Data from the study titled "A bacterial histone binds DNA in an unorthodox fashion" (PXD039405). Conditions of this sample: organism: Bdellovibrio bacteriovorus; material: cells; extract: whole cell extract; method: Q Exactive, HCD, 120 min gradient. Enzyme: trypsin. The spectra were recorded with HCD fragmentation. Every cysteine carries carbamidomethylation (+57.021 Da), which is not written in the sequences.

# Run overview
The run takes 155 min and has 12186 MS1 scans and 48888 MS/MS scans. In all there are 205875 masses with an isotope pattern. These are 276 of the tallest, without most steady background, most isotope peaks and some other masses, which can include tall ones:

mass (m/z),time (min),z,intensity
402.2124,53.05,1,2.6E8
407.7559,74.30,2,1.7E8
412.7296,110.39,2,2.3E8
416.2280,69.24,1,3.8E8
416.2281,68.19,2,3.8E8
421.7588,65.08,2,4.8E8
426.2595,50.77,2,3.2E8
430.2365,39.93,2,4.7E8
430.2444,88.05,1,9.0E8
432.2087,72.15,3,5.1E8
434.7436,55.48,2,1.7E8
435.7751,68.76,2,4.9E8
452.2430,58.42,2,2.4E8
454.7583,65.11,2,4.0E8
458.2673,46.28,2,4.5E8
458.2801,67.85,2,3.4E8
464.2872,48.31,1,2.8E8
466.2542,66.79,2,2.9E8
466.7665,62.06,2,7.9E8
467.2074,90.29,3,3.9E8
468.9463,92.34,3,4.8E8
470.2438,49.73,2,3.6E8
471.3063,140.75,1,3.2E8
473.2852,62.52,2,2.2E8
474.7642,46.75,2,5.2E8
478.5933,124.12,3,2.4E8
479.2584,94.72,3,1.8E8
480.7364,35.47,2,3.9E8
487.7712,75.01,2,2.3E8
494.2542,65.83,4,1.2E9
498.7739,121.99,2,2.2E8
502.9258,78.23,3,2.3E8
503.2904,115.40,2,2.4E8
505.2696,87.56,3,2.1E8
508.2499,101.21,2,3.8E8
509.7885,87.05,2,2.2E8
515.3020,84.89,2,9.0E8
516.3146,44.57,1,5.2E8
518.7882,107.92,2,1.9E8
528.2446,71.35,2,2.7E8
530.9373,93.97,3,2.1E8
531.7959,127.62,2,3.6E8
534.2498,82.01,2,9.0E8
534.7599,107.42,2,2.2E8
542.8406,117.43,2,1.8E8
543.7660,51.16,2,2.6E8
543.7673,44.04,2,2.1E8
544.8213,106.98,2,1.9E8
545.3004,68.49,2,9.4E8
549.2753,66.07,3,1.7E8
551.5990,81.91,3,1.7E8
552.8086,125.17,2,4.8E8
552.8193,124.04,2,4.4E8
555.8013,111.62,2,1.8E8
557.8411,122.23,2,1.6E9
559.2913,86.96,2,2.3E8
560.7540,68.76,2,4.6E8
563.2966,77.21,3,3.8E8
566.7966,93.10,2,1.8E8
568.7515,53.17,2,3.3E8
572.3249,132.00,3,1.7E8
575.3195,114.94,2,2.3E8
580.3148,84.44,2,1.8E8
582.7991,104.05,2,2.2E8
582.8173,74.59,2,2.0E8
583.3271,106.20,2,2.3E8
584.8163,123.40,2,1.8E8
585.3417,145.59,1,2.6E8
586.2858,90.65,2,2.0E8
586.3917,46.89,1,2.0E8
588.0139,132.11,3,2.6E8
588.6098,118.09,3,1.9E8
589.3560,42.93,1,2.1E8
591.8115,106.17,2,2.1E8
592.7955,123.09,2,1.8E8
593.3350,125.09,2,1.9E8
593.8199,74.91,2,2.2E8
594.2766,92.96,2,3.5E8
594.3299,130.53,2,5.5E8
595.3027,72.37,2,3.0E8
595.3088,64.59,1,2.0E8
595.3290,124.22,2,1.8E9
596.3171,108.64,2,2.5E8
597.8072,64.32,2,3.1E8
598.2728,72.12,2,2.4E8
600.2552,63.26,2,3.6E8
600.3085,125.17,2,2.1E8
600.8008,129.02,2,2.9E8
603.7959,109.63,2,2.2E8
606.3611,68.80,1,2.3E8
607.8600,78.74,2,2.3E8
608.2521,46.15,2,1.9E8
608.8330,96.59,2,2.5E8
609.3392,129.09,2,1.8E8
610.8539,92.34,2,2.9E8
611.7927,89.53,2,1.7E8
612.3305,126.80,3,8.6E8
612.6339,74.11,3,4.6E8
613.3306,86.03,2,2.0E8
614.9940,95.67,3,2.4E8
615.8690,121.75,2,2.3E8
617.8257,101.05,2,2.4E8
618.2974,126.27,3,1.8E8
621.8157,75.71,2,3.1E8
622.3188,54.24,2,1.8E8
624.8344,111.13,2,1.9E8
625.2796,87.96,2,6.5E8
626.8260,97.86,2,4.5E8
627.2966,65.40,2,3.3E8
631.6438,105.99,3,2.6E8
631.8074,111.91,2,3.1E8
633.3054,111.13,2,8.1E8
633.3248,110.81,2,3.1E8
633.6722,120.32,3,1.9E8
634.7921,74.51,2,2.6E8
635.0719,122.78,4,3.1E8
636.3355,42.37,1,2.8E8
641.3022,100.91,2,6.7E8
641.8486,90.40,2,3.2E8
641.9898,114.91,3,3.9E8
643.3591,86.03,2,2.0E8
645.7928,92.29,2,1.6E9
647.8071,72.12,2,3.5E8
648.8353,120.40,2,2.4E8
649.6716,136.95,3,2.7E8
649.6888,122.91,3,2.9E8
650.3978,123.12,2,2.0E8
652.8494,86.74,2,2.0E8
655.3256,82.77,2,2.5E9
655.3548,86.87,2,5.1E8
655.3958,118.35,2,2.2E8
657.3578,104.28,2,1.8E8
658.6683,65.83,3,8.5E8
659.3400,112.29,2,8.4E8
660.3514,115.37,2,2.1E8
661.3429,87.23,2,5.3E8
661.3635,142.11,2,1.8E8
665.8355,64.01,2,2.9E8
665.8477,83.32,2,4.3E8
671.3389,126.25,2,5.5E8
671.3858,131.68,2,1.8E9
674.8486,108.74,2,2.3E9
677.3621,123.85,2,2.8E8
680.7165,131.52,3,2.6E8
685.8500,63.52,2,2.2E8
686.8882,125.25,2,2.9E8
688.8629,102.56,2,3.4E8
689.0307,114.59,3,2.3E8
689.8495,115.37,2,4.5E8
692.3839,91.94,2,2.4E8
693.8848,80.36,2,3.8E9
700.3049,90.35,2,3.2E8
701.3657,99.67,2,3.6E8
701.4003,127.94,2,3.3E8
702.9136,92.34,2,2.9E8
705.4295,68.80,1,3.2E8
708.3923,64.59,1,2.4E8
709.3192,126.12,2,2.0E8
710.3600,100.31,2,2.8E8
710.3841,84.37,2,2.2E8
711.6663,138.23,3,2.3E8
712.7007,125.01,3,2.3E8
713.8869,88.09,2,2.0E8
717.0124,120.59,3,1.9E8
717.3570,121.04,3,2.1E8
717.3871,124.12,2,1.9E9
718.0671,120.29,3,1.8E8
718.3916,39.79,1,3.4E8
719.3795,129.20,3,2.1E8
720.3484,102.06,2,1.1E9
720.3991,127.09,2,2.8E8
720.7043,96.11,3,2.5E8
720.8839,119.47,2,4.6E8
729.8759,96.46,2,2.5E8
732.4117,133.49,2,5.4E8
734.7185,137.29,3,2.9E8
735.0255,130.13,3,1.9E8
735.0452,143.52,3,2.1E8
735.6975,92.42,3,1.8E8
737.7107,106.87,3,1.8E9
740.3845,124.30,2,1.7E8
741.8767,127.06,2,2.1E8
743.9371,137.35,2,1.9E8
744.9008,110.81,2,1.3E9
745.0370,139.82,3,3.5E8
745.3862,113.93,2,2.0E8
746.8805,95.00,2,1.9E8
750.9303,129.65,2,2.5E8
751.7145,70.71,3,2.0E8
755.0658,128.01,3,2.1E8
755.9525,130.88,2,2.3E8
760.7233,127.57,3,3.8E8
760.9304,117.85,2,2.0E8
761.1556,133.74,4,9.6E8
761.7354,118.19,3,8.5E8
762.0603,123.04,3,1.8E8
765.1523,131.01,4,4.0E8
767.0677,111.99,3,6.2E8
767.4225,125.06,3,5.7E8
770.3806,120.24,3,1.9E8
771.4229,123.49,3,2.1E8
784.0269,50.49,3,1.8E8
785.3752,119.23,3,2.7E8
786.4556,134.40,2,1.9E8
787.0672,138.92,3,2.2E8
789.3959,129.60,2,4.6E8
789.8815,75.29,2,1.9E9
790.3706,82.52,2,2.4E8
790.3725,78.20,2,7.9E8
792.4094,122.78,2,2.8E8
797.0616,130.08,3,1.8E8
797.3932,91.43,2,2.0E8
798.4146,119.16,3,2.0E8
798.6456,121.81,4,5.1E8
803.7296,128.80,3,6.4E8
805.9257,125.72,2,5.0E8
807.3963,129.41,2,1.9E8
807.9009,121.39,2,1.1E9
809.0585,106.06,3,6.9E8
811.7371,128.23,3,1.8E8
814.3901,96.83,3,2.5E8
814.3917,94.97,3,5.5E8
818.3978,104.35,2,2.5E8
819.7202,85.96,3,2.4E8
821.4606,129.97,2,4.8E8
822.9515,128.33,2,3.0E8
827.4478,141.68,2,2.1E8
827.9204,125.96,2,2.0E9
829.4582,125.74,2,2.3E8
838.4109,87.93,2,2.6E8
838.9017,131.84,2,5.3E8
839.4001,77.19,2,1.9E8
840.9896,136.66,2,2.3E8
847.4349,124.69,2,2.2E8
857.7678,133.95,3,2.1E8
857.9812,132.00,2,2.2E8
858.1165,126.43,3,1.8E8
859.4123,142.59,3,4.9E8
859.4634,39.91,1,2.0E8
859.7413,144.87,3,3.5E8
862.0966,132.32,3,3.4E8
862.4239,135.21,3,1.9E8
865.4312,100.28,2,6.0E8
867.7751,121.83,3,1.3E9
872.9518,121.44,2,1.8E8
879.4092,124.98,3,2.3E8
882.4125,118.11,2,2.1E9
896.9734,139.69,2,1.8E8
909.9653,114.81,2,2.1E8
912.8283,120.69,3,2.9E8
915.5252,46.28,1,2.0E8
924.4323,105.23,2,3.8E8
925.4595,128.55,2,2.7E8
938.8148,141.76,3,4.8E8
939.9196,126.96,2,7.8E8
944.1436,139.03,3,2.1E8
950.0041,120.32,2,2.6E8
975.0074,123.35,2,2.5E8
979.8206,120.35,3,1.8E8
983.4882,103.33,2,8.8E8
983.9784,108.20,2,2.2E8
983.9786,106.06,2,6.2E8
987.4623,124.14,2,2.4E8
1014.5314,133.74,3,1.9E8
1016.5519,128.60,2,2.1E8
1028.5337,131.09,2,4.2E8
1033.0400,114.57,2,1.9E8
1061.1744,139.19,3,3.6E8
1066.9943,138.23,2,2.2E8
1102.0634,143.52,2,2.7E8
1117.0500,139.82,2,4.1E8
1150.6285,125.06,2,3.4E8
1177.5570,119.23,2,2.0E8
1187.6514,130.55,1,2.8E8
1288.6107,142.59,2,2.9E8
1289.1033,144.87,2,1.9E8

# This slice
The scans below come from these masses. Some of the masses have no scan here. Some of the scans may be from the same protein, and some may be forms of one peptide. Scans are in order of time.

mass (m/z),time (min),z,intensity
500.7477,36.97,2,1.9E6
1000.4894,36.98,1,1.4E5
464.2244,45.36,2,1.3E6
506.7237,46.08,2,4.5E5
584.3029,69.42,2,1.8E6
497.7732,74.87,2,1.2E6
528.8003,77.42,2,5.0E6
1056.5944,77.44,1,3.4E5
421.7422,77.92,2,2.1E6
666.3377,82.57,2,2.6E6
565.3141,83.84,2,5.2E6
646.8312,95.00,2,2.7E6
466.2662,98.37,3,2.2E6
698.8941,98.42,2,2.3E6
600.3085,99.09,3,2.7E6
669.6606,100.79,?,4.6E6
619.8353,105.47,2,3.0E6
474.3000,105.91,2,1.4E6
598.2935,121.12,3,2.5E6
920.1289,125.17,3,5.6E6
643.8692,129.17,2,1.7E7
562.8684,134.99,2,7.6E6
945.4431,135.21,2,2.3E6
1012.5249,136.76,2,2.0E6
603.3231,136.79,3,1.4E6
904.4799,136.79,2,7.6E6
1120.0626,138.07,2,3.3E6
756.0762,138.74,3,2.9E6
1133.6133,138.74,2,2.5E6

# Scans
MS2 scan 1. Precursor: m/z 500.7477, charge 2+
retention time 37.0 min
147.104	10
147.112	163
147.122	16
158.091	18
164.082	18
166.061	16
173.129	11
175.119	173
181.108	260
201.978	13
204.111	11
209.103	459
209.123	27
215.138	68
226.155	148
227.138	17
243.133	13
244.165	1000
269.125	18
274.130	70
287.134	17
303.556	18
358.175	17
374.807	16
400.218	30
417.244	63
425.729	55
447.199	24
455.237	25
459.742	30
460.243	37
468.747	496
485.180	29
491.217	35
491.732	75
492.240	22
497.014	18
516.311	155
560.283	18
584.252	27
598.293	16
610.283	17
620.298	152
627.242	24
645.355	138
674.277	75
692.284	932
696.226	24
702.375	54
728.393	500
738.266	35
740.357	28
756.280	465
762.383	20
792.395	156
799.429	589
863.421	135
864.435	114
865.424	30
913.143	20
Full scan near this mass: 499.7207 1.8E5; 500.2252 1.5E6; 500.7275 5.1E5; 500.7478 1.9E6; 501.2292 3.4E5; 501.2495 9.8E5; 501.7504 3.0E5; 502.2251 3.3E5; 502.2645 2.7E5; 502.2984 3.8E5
Interpreted peaks:
  175.119 y1
  417.244 y3
  516.311 y4
  645.355 y5
  792.395 y6
  863.421 y7
  209.103 b2
  485.180 b4
  584.252 b5
  158.091 y1-17
  287.134 y2-17
  400.218 y3-17
  728.393 y6-64
  799.429 y7-64
  181.108 a2
  468.747 p-64^2
Possible identities:
1. HAM[Oxidation]EVLER (confidence 99%)

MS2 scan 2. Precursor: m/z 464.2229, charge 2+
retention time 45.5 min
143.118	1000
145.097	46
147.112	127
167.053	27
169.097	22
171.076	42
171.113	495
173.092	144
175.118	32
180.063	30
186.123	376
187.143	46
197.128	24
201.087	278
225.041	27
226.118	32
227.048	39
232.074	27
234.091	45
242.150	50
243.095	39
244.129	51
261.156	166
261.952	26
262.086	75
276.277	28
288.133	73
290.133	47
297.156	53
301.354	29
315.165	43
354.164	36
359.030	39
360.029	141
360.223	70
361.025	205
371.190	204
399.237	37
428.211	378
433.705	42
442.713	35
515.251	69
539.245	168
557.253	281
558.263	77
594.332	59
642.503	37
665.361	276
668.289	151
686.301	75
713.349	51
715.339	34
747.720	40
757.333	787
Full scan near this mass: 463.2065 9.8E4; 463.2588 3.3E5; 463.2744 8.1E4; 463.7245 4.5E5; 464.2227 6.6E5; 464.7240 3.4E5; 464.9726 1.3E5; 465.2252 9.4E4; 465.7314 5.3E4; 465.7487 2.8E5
Interpreted peaks: no assignments
Possible identities: no reliable match

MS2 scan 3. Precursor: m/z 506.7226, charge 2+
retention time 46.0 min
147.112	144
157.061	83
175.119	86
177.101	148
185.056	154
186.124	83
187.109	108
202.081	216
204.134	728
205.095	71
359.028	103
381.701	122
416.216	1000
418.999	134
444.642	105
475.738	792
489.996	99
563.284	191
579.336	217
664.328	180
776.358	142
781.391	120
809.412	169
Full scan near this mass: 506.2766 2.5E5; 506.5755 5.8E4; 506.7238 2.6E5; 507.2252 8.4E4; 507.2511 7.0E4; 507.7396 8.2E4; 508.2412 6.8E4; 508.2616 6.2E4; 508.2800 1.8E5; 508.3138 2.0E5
Interpreted peaks:
  147.112 y1
  204.134 y2
  416.216 y4
  563.284 y5
  664.328 y6
  202.081 b2
  186.124 y2-18
  187.109 y2-17
  185.056 b2-17
Possible identities:
1. SNM[Oxidation]TFPDGK (confidence 99%)

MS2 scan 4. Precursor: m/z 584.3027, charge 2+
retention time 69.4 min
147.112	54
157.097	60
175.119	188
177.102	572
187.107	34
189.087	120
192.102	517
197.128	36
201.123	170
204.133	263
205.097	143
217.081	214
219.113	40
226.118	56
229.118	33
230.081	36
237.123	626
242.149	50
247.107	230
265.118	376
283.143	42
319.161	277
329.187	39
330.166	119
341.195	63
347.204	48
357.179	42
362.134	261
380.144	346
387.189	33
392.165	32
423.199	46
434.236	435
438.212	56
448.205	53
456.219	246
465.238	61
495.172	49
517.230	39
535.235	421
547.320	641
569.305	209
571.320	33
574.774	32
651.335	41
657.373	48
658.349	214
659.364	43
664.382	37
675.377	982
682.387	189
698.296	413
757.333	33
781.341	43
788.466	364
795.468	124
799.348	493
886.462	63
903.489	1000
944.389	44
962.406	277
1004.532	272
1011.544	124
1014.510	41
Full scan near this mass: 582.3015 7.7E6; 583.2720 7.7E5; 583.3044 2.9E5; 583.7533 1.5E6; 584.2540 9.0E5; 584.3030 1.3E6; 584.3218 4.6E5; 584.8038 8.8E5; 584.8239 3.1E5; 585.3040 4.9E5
Interpreted peaks:
  175.119 y1
  347.204 y3
  434.236 y4
  547.320 y5
  675.377 y6
  788.466 y7
  903.489 y8
  1004.532 y9
  265.118 b2
  380.144 b3
  657.373 y6-18
  658.349 y6-17
  329.187 y6-18^2
  886.462 y8-17
  247.107 b2-18
  362.134 b3-18
  237.123 a2
  189.087 internal ST
  201.123 internal LS
  217.081 internal TD
  229.118 internal DI
  242.149 internal IQ
  330.166 internal TDI
  357.179 internal DIQ
Possible identities:
1. YTDIQLSTAR (confidence 99%)

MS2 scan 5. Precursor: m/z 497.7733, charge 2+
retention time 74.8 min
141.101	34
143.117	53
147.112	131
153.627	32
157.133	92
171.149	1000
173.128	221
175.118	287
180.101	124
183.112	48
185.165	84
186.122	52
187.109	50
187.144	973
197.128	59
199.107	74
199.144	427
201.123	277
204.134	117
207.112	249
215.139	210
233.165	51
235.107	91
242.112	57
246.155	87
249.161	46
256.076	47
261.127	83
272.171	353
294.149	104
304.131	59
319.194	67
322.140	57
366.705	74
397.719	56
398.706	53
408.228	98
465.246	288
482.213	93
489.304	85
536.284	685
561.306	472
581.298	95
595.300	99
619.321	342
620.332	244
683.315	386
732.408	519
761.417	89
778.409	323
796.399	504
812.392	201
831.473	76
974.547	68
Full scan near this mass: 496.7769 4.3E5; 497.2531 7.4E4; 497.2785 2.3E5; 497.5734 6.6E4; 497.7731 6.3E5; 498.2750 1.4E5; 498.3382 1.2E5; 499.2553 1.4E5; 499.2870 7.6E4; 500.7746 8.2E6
Interpreted peaks:
  147.112 y1
  204.134 y2
  408.228 y4
  465.246 y5
  536.284 y6
  683.315 y7
  796.399 y8
  398.706 y8^2
  199.144 b2
  186.122 y2-18
  187.109 y2-17
  619.321 y7-64
  366.705 y8-64^2
  831.473 y9-64
  171.149 a2
Possible identities:
1. VVLM[Oxidation]AGGFGK (confidence 99%)

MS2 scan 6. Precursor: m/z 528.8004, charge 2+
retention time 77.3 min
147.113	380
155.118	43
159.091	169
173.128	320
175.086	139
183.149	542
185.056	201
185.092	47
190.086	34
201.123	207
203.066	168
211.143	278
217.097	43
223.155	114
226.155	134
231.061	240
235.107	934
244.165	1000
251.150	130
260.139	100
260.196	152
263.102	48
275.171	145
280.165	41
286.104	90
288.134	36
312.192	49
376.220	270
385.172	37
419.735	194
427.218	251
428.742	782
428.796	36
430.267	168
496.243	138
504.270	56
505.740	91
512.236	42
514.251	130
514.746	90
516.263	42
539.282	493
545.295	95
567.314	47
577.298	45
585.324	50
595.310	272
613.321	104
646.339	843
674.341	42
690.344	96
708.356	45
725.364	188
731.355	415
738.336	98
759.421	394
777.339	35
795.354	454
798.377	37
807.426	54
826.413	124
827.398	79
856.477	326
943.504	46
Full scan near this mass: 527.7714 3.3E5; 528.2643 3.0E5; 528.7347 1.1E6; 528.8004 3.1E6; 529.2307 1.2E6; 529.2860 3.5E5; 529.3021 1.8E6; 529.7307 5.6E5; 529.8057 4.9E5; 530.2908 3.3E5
Interpreted peaks:
  147.113 y1
  244.165 y2
  430.267 y4
  545.295 y5
  646.339 y6
  759.421 y7
  856.477 y8
  428.742 y8^2
  943.504 y9
  201.123 b2
  226.155 y2-18
  419.735 y8-18^2
  280.165 b3-18
  173.128 a2
  312.192 internal PLT
  427.218 internal PLTD
  514.251 internal PLTDS
  613.321 internal PLTDSV
Possible identities:
1. LSPLTDSVPK (confidence 99%)

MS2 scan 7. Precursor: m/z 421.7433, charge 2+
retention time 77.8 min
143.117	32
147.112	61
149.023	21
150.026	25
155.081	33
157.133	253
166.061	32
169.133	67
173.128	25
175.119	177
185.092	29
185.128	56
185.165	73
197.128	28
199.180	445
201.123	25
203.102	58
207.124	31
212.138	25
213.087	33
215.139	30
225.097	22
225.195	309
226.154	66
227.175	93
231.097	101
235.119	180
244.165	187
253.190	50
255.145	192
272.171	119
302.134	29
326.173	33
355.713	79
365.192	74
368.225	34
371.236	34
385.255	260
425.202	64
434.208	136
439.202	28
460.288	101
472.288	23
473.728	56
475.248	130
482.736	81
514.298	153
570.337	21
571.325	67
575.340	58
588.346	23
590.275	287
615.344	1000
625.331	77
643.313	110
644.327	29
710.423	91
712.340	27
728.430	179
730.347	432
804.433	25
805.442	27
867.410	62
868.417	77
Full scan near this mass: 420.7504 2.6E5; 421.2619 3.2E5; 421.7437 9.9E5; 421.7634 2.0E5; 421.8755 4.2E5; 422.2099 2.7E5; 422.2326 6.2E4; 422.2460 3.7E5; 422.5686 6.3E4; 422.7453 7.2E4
Interpreted peaks:
  175.119 y1
  272.171 y2
  385.255 y3
  514.298 y4
  615.344 y5
  728.430 y6
  255.145 y2-17
  368.225 y3-17
  710.423 y6-18
  355.713 y6-18^2
Possible identities:
1. NLTELPR (confidence 90%)

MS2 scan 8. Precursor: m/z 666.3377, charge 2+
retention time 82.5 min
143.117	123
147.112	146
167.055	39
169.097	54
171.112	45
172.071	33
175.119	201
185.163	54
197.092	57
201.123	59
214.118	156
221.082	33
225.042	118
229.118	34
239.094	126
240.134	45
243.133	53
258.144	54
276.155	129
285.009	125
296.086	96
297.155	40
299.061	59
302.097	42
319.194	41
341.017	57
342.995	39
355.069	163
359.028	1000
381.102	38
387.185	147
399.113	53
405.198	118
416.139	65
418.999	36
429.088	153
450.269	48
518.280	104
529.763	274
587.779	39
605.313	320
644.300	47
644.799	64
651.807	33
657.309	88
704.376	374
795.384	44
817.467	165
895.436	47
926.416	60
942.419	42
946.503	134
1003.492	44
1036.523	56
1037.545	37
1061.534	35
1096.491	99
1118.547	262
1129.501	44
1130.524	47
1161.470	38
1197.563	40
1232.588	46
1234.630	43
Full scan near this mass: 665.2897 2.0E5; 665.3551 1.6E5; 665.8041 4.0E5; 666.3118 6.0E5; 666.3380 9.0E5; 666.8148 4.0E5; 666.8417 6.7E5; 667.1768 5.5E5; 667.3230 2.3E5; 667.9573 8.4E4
Interpreted peaks:
  147.112 y1
  276.155 y2
  405.198 y3
  518.280 y4
  605.313 y5
  704.376 y6
  817.467 y7
  946.503 y8
  1061.534 y9
  1118.547 y10
  1232.588 y11
  214.118 b2
  258.144 y2-18
  387.185 y3-18
  197.092 b2-17
  302.097 internal GDE
  416.139 internal NGDE
Possible identities:
1. VNGDEIVSIEEK (confidence 99%)

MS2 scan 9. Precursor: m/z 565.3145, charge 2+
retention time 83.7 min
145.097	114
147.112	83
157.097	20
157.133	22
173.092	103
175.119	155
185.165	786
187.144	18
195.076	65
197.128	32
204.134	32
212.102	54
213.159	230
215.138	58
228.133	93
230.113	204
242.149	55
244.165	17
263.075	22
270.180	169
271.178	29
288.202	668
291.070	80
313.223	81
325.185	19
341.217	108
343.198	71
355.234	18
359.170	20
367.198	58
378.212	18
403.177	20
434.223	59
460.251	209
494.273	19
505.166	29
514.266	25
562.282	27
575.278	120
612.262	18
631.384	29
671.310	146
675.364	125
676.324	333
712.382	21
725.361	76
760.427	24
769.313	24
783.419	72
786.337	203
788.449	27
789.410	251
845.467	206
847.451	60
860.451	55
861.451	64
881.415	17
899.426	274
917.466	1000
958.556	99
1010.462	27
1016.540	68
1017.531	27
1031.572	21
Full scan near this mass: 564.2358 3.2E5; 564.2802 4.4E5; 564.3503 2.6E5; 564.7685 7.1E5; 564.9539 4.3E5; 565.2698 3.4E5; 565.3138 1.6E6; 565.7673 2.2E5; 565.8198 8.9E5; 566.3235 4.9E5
Interpreted peaks:
  175.119 y1
  288.202 y2
  460.251 y4
  575.278 y5
  676.324 y6
  789.410 y7
  860.451 y8
  917.466 y9
  1016.540 y10
  213.159 b2
  270.180 b3
  341.217 b4
  271.178 y2-17
  185.165 a2
  313.223 a4
  157.097 internal VG
  187.144 internal LT-28
  197.128 internal LT-18
  215.138 internal LT
  228.133 internal VGA
  242.149 internal GAL
  343.198 internal GALT
Possible identities:
1. LVGALTDGDIR (confidence 99%)

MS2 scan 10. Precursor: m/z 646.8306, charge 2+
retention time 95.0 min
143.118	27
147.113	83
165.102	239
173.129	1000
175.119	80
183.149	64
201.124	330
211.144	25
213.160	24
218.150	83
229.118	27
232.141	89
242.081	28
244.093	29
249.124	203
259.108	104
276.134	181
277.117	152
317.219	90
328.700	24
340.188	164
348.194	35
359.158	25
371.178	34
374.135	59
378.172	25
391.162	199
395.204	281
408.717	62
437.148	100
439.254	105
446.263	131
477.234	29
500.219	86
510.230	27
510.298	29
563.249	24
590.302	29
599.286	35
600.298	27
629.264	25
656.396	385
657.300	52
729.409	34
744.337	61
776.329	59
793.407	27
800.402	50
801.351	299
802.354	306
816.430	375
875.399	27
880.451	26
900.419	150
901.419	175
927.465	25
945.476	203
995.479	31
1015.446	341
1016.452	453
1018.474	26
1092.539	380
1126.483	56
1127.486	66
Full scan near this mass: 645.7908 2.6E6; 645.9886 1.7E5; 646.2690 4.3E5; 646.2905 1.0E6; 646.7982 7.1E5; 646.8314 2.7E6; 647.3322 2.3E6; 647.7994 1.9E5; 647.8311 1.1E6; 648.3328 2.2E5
Interpreted peaks:
  147.113 y1
  218.150 y2
  317.219 y3
  446.263 y4
  656.396 y6
  328.700 y6^2
  816.430 y7
  408.717 y7^2
  945.476 y8
  1092.539 y9
  201.124 b2
  348.194 b3
  477.234 b4
  927.465 y8-18
  173.129 a2
  183.149 internal PI-28
  211.144 internal PI
  229.118 internal EV
  249.124 internal FE-28
  259.108 internal FE-18
  277.117 internal FE
  340.188 internal PIE
  371.178 internal CPI
  437.148 internal FEC
  439.254 internal PIEV
  500.219 internal ECPI
Possible identities:
1. TVFECPIEVAK (confidence 99%)
Probably mixed in: FQDVGSFDYGR [z=2] - y1 175.119, y2 232.141, b2 276.134, b3 391.162, y3 395.204, y4 510.230, y5 657.300, y7 801.351, y8 900.419, y9 1015.446

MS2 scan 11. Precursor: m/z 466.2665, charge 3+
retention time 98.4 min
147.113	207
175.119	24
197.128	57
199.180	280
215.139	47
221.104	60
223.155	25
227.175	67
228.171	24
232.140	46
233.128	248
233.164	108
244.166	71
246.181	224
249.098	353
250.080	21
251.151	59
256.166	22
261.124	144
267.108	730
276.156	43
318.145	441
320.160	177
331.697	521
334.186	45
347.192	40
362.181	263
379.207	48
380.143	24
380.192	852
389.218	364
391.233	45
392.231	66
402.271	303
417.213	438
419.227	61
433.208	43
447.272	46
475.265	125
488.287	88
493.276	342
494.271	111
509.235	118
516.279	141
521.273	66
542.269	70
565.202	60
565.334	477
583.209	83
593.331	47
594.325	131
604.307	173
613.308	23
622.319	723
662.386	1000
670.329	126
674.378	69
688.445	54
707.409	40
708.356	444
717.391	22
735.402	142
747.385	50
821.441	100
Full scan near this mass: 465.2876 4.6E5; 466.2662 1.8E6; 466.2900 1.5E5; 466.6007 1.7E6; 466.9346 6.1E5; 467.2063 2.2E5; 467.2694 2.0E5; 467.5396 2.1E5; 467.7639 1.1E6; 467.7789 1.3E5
Interpreted peaks:
  147.113 y1
  246.181 y2
  402.271 y4
  565.334 y5
  662.386 y6
  331.697 y6^2
  267.108 b2
  380.192 b3
  493.276 b4
  622.319 b5
  735.402 b6
  228.171 y2-18
  249.098 b2-18
  362.181 b3-18
  475.265 b4-18
  604.307 b5-18
  717.391 b6-18
  594.325 a5
  707.409 a6
  199.180 internal II-28
  223.155 internal HI-28
  227.175 internal II
  233.128 internal PY-28
  251.151 internal HI
  256.166 internal GVV
  261.124 internal PY
  318.145 internal PYG
  320.160 internal YGV
  417.213 internal PYGV
  419.227 internal YGVV
  516.279 internal PYGVV
Possible identities:
1. EHIIEIPYGVVK (confidence 99%)

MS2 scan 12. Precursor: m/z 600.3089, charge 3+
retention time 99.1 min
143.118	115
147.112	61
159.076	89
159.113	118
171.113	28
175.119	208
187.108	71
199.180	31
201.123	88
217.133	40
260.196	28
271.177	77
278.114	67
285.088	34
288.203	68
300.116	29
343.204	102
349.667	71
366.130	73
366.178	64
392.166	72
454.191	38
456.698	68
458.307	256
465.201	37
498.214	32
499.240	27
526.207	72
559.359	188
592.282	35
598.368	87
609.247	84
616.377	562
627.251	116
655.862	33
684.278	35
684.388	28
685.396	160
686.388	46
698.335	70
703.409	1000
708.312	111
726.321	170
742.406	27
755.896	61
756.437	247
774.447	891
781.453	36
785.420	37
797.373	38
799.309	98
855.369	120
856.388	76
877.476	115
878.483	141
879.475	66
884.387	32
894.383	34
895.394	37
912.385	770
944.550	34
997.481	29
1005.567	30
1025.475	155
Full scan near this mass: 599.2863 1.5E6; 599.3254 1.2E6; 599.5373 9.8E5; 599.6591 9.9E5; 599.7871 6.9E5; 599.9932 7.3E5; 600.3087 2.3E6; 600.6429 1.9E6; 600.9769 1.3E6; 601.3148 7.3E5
Interpreted peaks:
  175.119 y1
  288.203 y2
  458.307 y4
  559.359 y5
  616.377 y6
  703.409 y7
  774.447 y8
  944.550 y10
  366.178 b3
  526.207 b4
  627.251 b5
  726.321 b6
  855.369 b7
  912.385 b8
  456.698 b8^2
  1025.475 b9
  592.282 b11^2
  271.177 y2-17
  598.368 y6-18
  685.396 y7-18
  686.388 y7-17
  343.204 y7-18^2
  756.437 y8-18
  609.247 b5-18
  708.312 b6-18
  894.383 b8-18
  201.123 a2
  498.214 a4
  884.387 a8
  997.481 a9
  143.118 internal GI-28
  159.076 internal AS
  171.113 internal GI
  895.394 b8-18 13C
Possible identities:
1. IDHCTVEGIASGTGLLR (confidence 99%)

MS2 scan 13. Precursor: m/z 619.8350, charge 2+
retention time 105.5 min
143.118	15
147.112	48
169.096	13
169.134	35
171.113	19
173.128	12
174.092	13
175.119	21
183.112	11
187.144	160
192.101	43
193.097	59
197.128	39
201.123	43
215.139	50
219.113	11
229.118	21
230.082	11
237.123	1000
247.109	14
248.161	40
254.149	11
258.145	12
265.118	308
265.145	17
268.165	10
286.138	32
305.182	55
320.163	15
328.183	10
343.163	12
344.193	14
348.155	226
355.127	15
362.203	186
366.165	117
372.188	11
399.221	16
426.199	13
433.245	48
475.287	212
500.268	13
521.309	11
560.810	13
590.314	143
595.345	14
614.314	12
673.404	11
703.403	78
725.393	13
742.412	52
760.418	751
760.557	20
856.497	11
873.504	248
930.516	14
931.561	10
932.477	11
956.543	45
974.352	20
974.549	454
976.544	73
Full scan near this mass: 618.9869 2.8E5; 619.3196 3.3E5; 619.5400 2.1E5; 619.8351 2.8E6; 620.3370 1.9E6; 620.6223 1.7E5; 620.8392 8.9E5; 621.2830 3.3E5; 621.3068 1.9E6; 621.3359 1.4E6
Interpreted peaks:
  147.112 y1
  248.161 y2
  305.182 y3
  362.203 y4
  475.287 y5
  590.314 y6
  703.403 y7
  760.418 y8
  873.504 y9
  974.549 y10
  265.118 b2
  366.165 b3
  344.193 y4-18
  742.412 y8-18
  956.543 y10-18
  247.109 b2-18
  348.155 b3-18
  237.123 a2
  143.118 internal IG-28
  171.113 internal IG
  187.144 internal TI-28
  197.128 internal TI-18
  201.123 internal LD-28
  215.139 internal TI
  229.118 internal LD
  286.138 internal GLD
  343.163 internal DLGG
  399.221 internal IGLD
Possible identities:
1. TYTIGLDLGGTK (confidence 99%)

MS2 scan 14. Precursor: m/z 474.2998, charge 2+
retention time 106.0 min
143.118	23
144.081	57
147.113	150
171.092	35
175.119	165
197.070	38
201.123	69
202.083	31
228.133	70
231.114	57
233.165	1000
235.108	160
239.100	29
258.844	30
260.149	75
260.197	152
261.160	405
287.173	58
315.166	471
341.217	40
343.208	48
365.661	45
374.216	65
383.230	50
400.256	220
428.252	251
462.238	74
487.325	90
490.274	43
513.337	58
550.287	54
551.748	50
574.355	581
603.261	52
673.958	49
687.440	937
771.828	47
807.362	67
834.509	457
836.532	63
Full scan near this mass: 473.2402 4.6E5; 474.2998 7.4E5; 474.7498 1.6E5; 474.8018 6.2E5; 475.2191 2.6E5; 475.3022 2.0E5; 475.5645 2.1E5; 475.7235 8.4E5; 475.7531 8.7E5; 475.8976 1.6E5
Interpreted peaks:
  147.113 y1
  260.197 y2
  487.325 y5
  574.355 y6
  687.440 y7
  834.509 y8
  261.160 b2
  233.165 a2
  201.123 internal LS
  202.083 internal SGG
  228.133 internal GGL
  315.166 internal LSGG
  341.217 internal GGLI
Possible identities:
1. IFLSGGLIK (confidence 99%)

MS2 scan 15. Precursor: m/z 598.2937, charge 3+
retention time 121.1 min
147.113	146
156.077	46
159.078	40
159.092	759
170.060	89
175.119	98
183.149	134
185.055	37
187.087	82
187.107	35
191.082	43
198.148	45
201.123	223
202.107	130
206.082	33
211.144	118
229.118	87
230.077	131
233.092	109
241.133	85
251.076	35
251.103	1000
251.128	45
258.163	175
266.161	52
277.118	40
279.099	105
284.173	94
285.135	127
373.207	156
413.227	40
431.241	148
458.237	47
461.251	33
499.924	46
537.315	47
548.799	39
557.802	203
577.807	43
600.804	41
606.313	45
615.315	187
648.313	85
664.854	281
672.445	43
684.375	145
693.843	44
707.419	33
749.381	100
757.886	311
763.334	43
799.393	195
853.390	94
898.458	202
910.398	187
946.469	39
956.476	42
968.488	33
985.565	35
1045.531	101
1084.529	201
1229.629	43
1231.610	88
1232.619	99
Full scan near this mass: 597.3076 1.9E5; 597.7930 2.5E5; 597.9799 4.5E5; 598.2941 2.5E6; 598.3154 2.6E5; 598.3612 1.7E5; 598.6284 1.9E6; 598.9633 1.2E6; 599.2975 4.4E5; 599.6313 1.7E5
Interpreted peaks:
  147.113 y1
  284.173 y2
  431.241 y3
  557.802 y9^2
  1229.629 y10
  615.315 y10^2
  664.854 y11^2
  757.886 y12^2
  279.099 b2
  266.161 y2-18
  548.799 y9-18^2
  606.313 y10-18^2
  749.381 y12-17^2
  251.103 a2
  201.123 internal DI-28
  229.118 internal DI
  285.135 internal FH
  159.092 imm W
Possible identities:
1. DYWVDIGRLEDFHK (confidence 99%)

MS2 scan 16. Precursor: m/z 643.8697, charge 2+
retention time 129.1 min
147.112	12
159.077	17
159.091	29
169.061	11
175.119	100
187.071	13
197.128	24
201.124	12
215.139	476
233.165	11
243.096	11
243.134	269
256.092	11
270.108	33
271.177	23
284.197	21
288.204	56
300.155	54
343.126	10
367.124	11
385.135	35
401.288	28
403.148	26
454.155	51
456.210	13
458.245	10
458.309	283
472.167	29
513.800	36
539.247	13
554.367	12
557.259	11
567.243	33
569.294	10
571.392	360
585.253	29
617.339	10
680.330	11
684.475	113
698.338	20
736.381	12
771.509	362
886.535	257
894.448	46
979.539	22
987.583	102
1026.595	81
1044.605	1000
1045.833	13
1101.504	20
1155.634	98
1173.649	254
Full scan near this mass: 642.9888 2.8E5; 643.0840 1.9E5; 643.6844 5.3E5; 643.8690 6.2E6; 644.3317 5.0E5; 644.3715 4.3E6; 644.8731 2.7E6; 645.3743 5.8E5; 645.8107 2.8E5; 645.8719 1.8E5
Interpreted peaks:
  175.119 y1
  288.204 y2
  401.288 y3
  458.309 y4
  571.392 y5
  684.475 y6
  771.509 y7
  886.535 y8
  987.583 y9
  1044.605 y10
  1173.649 y11
  243.134 b2
  300.155 b3
  271.177 y2-17
  554.367 y5-17
  1026.595 y10-18
  513.800 y10-18^2
  1155.634 y11-18
  585.253 b6-18
  698.338 b7-18
  215.139 a2
  159.077 internal GT
  169.061 internal EG-18
  187.071 internal EG
  201.124 internal SI
  284.197 internal ILG
  403.148 internal EGTD
Possible identities:
1. IEGTDSILGLLR (confidence 99%)

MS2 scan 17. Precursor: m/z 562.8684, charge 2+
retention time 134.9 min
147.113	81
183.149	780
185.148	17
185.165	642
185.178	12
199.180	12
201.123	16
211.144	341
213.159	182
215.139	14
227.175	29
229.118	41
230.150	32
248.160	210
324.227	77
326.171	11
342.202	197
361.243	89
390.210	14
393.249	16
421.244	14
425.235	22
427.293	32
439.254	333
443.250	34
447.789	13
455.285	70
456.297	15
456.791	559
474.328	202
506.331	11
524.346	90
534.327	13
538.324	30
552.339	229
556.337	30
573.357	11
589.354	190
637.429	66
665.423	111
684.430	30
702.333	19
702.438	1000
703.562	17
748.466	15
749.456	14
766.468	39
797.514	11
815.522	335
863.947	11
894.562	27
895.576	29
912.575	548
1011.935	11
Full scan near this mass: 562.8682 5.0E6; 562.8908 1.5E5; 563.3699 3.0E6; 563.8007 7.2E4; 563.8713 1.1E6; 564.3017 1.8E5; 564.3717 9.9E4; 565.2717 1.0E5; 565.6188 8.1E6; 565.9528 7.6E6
Interpreted peaks:
  147.113 y1
  248.160 y2
  361.243 y3
  474.328 y4
  589.354 y5
  702.438 y6
  815.522 y7
  912.575 y8
  456.791 y8^2
  506.331 y9^2
  213.159 b2
  230.150 y2-18
  684.430 y6-18
  797.514 y7-18
  894.562 y8-18
  447.789 y8-18^2
  185.165 a2
  183.149 internal PI-28
  199.180 internal IL-28
  201.123 internal LD-28
  211.144 internal PI
  215.139 internal LT
  227.175 internal IL
  229.118 internal LD
  324.227 internal PIL
  342.202 internal ILD
  439.254 internal PILD
  443.250 internal DLLT
  455.285 internal ILDL
  552.339 internal PILDL
  665.423 internal PILDLL
Possible identities:
1. IVPILDLLTK (confidence 99%)

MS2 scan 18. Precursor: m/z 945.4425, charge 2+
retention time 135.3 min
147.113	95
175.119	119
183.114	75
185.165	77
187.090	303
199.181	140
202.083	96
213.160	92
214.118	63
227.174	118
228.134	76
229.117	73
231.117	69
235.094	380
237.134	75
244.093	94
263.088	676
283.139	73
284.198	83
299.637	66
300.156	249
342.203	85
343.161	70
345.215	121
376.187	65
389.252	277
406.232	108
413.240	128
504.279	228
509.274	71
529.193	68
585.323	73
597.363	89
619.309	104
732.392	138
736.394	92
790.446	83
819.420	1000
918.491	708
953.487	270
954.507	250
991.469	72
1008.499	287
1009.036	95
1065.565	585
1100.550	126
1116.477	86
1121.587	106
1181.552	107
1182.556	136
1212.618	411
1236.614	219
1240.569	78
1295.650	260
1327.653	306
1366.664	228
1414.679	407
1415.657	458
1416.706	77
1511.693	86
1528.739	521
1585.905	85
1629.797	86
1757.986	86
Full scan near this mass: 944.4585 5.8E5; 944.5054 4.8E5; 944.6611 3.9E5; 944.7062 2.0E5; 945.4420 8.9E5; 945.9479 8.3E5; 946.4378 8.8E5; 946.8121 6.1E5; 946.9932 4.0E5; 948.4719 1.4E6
Interpreted peaks:
  175.119 y1
  389.252 y3
  504.279 y4
  619.309 y5
  732.392 y6
  819.420 y7
  918.491 y8
  1065.565 y9
  1212.618 y10
  1327.653 y11
  1414.679 y12
  1528.739 y13
  263.088 b2
  1511.693 y13-17
  235.094 a2
  202.083 internal NS
  214.118 internal VN
  229.117 internal LD
  231.117 internal MV
Possible identities:
1. MMVNSDFFVSLDDTLR (confidence 99%)

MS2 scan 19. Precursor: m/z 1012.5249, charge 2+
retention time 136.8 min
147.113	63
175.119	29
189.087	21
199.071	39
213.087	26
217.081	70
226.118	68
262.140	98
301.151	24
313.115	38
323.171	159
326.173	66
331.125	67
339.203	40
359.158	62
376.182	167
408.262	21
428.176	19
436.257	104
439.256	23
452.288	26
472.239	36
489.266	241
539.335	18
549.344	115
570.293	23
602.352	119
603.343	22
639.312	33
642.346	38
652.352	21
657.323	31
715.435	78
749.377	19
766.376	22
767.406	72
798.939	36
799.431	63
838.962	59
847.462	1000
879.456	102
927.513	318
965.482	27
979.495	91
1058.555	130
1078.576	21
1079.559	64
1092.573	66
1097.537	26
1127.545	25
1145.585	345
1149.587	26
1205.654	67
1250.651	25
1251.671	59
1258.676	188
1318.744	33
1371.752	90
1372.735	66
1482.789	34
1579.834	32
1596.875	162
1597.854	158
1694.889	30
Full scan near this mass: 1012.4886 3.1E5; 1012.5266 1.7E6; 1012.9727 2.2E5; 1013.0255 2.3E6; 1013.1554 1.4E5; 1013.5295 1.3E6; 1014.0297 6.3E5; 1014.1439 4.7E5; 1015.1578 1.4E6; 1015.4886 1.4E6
Interpreted peaks:
  147.113 y1
  262.140 y2
  376.182 y3
  489.266 y4
  602.352 y5
  715.435 y6
  927.513 y8
  1058.555 y9
  1145.585 y10
  1258.676 y11
  1371.752 y12
  1596.875 y14
  798.939 y14^2
  847.462 y15^2
  217.081 b2
  331.125 b3
  428.176 b4
  766.376 b7
  879.456 b8
  1097.537 b10
  359.158 y3-17
  472.239 y4-17
  1482.789 y13-17
  1579.834 y14-17
  199.071 b2-18
  313.115 b3-18
  189.087 a2
  213.087 internal PD
  226.118 internal PQ
  323.171 internal PPQ
  326.173 internal PDI
  339.203 internal PQL
  436.257 internal PPQL
  439.256 internal PDII
  452.288 internal PQLL
Possible identities:
1. DTNPPQLLSMPDIILNDK (confidence 99%)

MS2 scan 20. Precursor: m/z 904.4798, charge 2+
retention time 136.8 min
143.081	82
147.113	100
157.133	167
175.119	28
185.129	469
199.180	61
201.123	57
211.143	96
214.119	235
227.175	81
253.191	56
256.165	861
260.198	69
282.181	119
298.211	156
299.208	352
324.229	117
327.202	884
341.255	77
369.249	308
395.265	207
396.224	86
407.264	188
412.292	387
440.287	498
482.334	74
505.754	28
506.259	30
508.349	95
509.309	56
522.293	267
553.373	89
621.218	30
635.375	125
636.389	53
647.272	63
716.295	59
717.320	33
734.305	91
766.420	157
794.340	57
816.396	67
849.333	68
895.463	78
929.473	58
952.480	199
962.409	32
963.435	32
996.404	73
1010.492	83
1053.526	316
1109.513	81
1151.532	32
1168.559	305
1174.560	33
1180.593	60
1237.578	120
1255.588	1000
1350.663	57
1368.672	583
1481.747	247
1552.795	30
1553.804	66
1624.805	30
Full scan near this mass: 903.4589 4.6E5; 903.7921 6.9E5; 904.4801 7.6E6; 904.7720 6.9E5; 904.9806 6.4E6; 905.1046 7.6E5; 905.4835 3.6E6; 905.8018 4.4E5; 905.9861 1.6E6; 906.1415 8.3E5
Interpreted peaks:
  147.113 y1
  260.198 y2
  407.264 y3
  522.293 y4
  635.375 y5
  766.420 y6
  895.463 y7
  952.480 y8
  1053.526 y9
  1168.559 y10
  1255.588 y11
  1368.672 y12
  1481.747 y13
  1552.795 y14
  185.129 b2
  256.165 b3
  327.202 b4
  440.287 b5
  553.373 b6
  1151.532 y10-17
  1237.578 y11-18
  1350.663 y12-18
  157.133 a2
  299.208 a4
  412.292 a5
  143.081 internal AA
  199.180 internal LL-28
  201.123 internal LS
  214.119 internal AAA
  227.175 internal LL
  298.211 internal ALL
  369.249 internal AALL
Possible identities:
1. LAAALLSDTGEMLDFIK (confidence 99%)

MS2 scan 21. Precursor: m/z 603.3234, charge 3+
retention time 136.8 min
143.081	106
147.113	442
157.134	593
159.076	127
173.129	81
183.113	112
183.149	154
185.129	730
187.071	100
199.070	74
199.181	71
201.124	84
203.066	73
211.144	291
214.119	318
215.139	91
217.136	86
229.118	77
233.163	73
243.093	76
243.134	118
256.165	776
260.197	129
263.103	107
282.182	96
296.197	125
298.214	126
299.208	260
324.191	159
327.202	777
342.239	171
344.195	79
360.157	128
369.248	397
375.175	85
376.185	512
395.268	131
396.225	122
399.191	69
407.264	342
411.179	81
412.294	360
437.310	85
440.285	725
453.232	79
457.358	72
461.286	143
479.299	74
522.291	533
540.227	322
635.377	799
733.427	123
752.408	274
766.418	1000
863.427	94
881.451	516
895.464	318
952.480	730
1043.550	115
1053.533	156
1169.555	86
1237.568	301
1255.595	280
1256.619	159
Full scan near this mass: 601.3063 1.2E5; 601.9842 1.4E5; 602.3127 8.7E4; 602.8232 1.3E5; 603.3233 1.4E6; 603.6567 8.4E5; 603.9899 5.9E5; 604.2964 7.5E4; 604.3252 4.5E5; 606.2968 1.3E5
Same neutral mass as scan 20, in a different charge state and at about the same time. Recurring here: that scan's y3, y4, y5, y6, y7, y8, y9 and y11.
Interpreted peaks:
  147.113 y1
  260.197 y2
  407.264 y3
  522.291 y4
  635.377 y5
  766.418 y6
  895.464 y7
  952.480 y8
  1053.533 y9
  1255.595 y11
  185.129 b2
  256.165 b3
  327.202 b4
  440.285 b5
  1237.568 y11-18
  157.134 a2
  299.208 a4
  412.294 a5
  143.081 internal AA
  159.076 internal TG
  173.129 internal LS-28
  183.113 internal LS-18
  187.071 internal GE
  201.124 internal LS
  203.066 internal SD
  214.119 internal AAA
  229.118 internal LD
  263.103 internal DF
  298.214 internal ALL
  360.157 internal MLD
  369.248 internal AALL
  376.185 internal LDF
Possible identities:
1. LAAALLSDTGEMLDFIK (confidence 99%)

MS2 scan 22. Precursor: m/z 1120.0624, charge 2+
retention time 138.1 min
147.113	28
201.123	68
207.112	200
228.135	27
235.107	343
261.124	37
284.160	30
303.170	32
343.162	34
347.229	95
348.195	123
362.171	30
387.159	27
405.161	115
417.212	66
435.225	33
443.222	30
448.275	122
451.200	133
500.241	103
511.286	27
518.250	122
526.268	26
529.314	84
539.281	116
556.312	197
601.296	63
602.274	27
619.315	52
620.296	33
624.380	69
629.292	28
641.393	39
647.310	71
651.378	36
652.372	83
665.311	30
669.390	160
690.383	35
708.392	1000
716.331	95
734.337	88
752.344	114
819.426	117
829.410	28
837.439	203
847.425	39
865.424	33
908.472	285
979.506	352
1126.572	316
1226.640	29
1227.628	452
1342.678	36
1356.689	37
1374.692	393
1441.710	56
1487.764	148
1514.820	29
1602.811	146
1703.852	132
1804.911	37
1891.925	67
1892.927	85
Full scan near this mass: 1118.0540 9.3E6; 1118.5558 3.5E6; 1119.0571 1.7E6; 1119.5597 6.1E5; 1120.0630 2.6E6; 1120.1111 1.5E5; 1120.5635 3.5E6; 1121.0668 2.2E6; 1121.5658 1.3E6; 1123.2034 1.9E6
Interpreted peaks:
  147.113 y1
  347.229 y3
  448.275 y4
  708.392 y6
  837.439 y7
  908.472 y8
  979.506 y9
  1126.572 y10
  1227.628 y11
  1374.692 y12
  1487.764 y13
  1602.811 y14
  1703.852 y15
  1804.911 y16
  1891.925 y17
  235.107 b2
  348.195 b3
  435.225 b4
  752.344 b7
  865.424 b8
  1892.927 b17
  690.383 y6-18
  819.426 y7-18
  1356.689 y12-18
  417.212 b4-18
  619.315 b6-18
  734.337 b7-18
  847.425 b8-18
  207.112 a2
  201.123 internal IS
  261.124 internal PY
  362.171 internal PYT
  405.161 internal STTD
Possible identities:
1. SFISTTDLFTFAAEPYTSLK (confidence 99%)

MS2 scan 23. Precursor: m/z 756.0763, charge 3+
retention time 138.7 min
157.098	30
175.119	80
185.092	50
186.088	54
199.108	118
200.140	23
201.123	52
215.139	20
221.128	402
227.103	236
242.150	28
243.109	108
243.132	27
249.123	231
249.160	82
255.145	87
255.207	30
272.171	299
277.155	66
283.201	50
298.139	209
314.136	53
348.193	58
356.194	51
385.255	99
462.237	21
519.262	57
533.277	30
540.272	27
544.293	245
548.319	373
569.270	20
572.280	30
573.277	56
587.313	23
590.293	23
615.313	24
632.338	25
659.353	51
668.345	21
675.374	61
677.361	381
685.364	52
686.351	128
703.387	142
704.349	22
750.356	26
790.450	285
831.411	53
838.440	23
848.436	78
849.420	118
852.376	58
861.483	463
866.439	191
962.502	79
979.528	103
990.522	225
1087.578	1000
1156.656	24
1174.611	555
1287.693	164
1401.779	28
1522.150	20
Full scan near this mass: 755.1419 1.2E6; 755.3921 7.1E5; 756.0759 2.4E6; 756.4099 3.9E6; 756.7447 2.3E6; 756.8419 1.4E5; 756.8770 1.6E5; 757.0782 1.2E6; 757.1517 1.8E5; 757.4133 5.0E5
Interpreted peaks:
  175.119 y1
  272.171 y2
  385.255 y3
  548.319 y4
  677.361 y5
  790.450 y6
  861.483 y7
  990.522 y8
  1087.578 y9
  544.293 y9^2
  1174.611 y10
  1287.693 y11
  249.123 b2
  348.193 b3
  462.237 b4
  533.277 b5
  590.293 b6
  866.439 b8
  979.528 b9
  255.145 y2-17
  659.353 y5-18
  572.280 b6-18
  685.364 b7-18
  686.351 b7-17
  848.436 b8-18
  849.420 b8-17
  962.502 b9-17
  221.128 a2
  838.440 a8
  157.098 internal SP-28
  185.092 internal SP
  186.088 internal NA
  199.108 internal PE-28
  201.123 internal LS
  215.139 internal LE-28
  227.103 internal PE
  242.150 internal AGI
  243.109 internal NAG
  243.132 internal LE
  249.160 internal IY-28
  277.155 internal IY
  298.139 internal PEA
  314.136 internal SPE
  356.194 internal NAGI
Possible identities:
1. TFVNAGIYILSPEALEYIPR (confidence 99%)

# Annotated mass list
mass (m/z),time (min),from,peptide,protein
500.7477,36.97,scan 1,HAM[Oxidation]EVLER,Mannose-1-phosphate guanyltransferase (Q6MME9)
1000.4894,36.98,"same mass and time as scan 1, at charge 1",HAM[Oxidation]EVLER,Mannose-1-phosphate guanyltransferase (Q6MME9)
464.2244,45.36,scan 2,no label,-
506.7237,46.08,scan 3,SNM[Oxidation]TFPDGK,CUB domain-containing protein (Q6MNK4)
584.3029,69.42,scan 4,YTDIQLSTAR,CUB domain-containing protein (Q6MNK4)
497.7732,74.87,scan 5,VVLM[Oxidation]AGGFGK,Mannose-1-phosphate guanyltransferase (Q6MME9)
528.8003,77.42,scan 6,LSPLTDSVPK,Mannose-1-phosphate guanyltransferase (Q6MME9)
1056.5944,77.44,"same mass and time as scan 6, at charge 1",LSPLTDSVPK,Mannose-1-phosphate guanyltransferase (Q6MME9)
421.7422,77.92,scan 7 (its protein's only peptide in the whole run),NLTELPR,tRNA-uridine aminocarboxypropyltransferase (A0A150WET4) (rests on one peptide)
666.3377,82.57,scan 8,VNGDEIVSIEEK,Mannose-1-phosphate guanyltransferase (Q6MME9)
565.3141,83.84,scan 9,LVGALTDGDIR,Mannose-1-phosphate guanyltransferase (Q6MME9)
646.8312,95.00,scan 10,TVFECPIEVAK,glk
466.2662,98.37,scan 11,EHIIEIPYGVVK,Mannose-1-phosphate guanyltransferase (Q6MME9)
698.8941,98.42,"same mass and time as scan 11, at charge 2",EHIIEIPYGVVK,Mannose-1-phosphate guanyltransferase (Q6MME9)
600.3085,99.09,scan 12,IDHCTVEGIASGTGLLR,glk
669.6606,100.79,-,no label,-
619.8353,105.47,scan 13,TYTIGLDLGGTK,glk
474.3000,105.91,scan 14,IFLSGGLIK,glk
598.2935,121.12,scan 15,DYWVDIGRLEDFHK,Mannose-1-phosphate guanyltransferase (Q6MME9)
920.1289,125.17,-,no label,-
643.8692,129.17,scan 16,IEGTDSILGLLR,Mannose-1-phosphate guanyltransferase (Q6MME9)
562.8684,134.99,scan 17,IVPILDLLTK,glk
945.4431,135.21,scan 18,MMVNSDFFVSLDDTLR,Mannose-1-phosphate guanyltransferase (Q6MME9)
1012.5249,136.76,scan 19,DTNPPQLLSMPDIILNDK,CUB domain-containing protein (Q6MNK4)
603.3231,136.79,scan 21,LAAALLSDTGEMLDFIK,glk
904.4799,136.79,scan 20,LAAALLSDTGEMLDFIK,glk
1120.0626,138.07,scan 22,SFISTTDLFTFAAEPYTSLK,CUB domain-containing protein (Q6MNK4)
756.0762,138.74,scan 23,TFVNAGIYILSPEALEYIPR,Mannose-1-phosphate guanyltransferase (Q6MME9)
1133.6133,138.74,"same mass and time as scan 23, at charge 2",TFVNAGIYILSPEALEYIPR,Mannose-1-phosphate guanyltransferase (Q6MME9)

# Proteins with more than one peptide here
- Scans 1, 5, 6, 8, 9, 11, 15, 16, 18 and 23: 10 peptides of Mannose-1-phosphate guanyltransferase (Bd1685, Q6MME9). These scans cover residues 1-24, 39-49, 106-117, 122-131, 133-142, 252-275, 280-299 and 326-339 of its 350 residues.
- Scans 3, 4, 19 and 22: 4 peptides of CUB domain-containing protein (Bd1247, Q6MNK4). These scans cover residues 135-152, 170-198 and 1420-1429 of its 1595 residues.
- Scans 10, 12, 13, 14, 17, 20 and 21: 6 peptides of Glucokinase (glk, Q6MNM4). These scans cover residues 5-33, 104-113, 194-210, 260-268 and 290-300 of its 320 residues.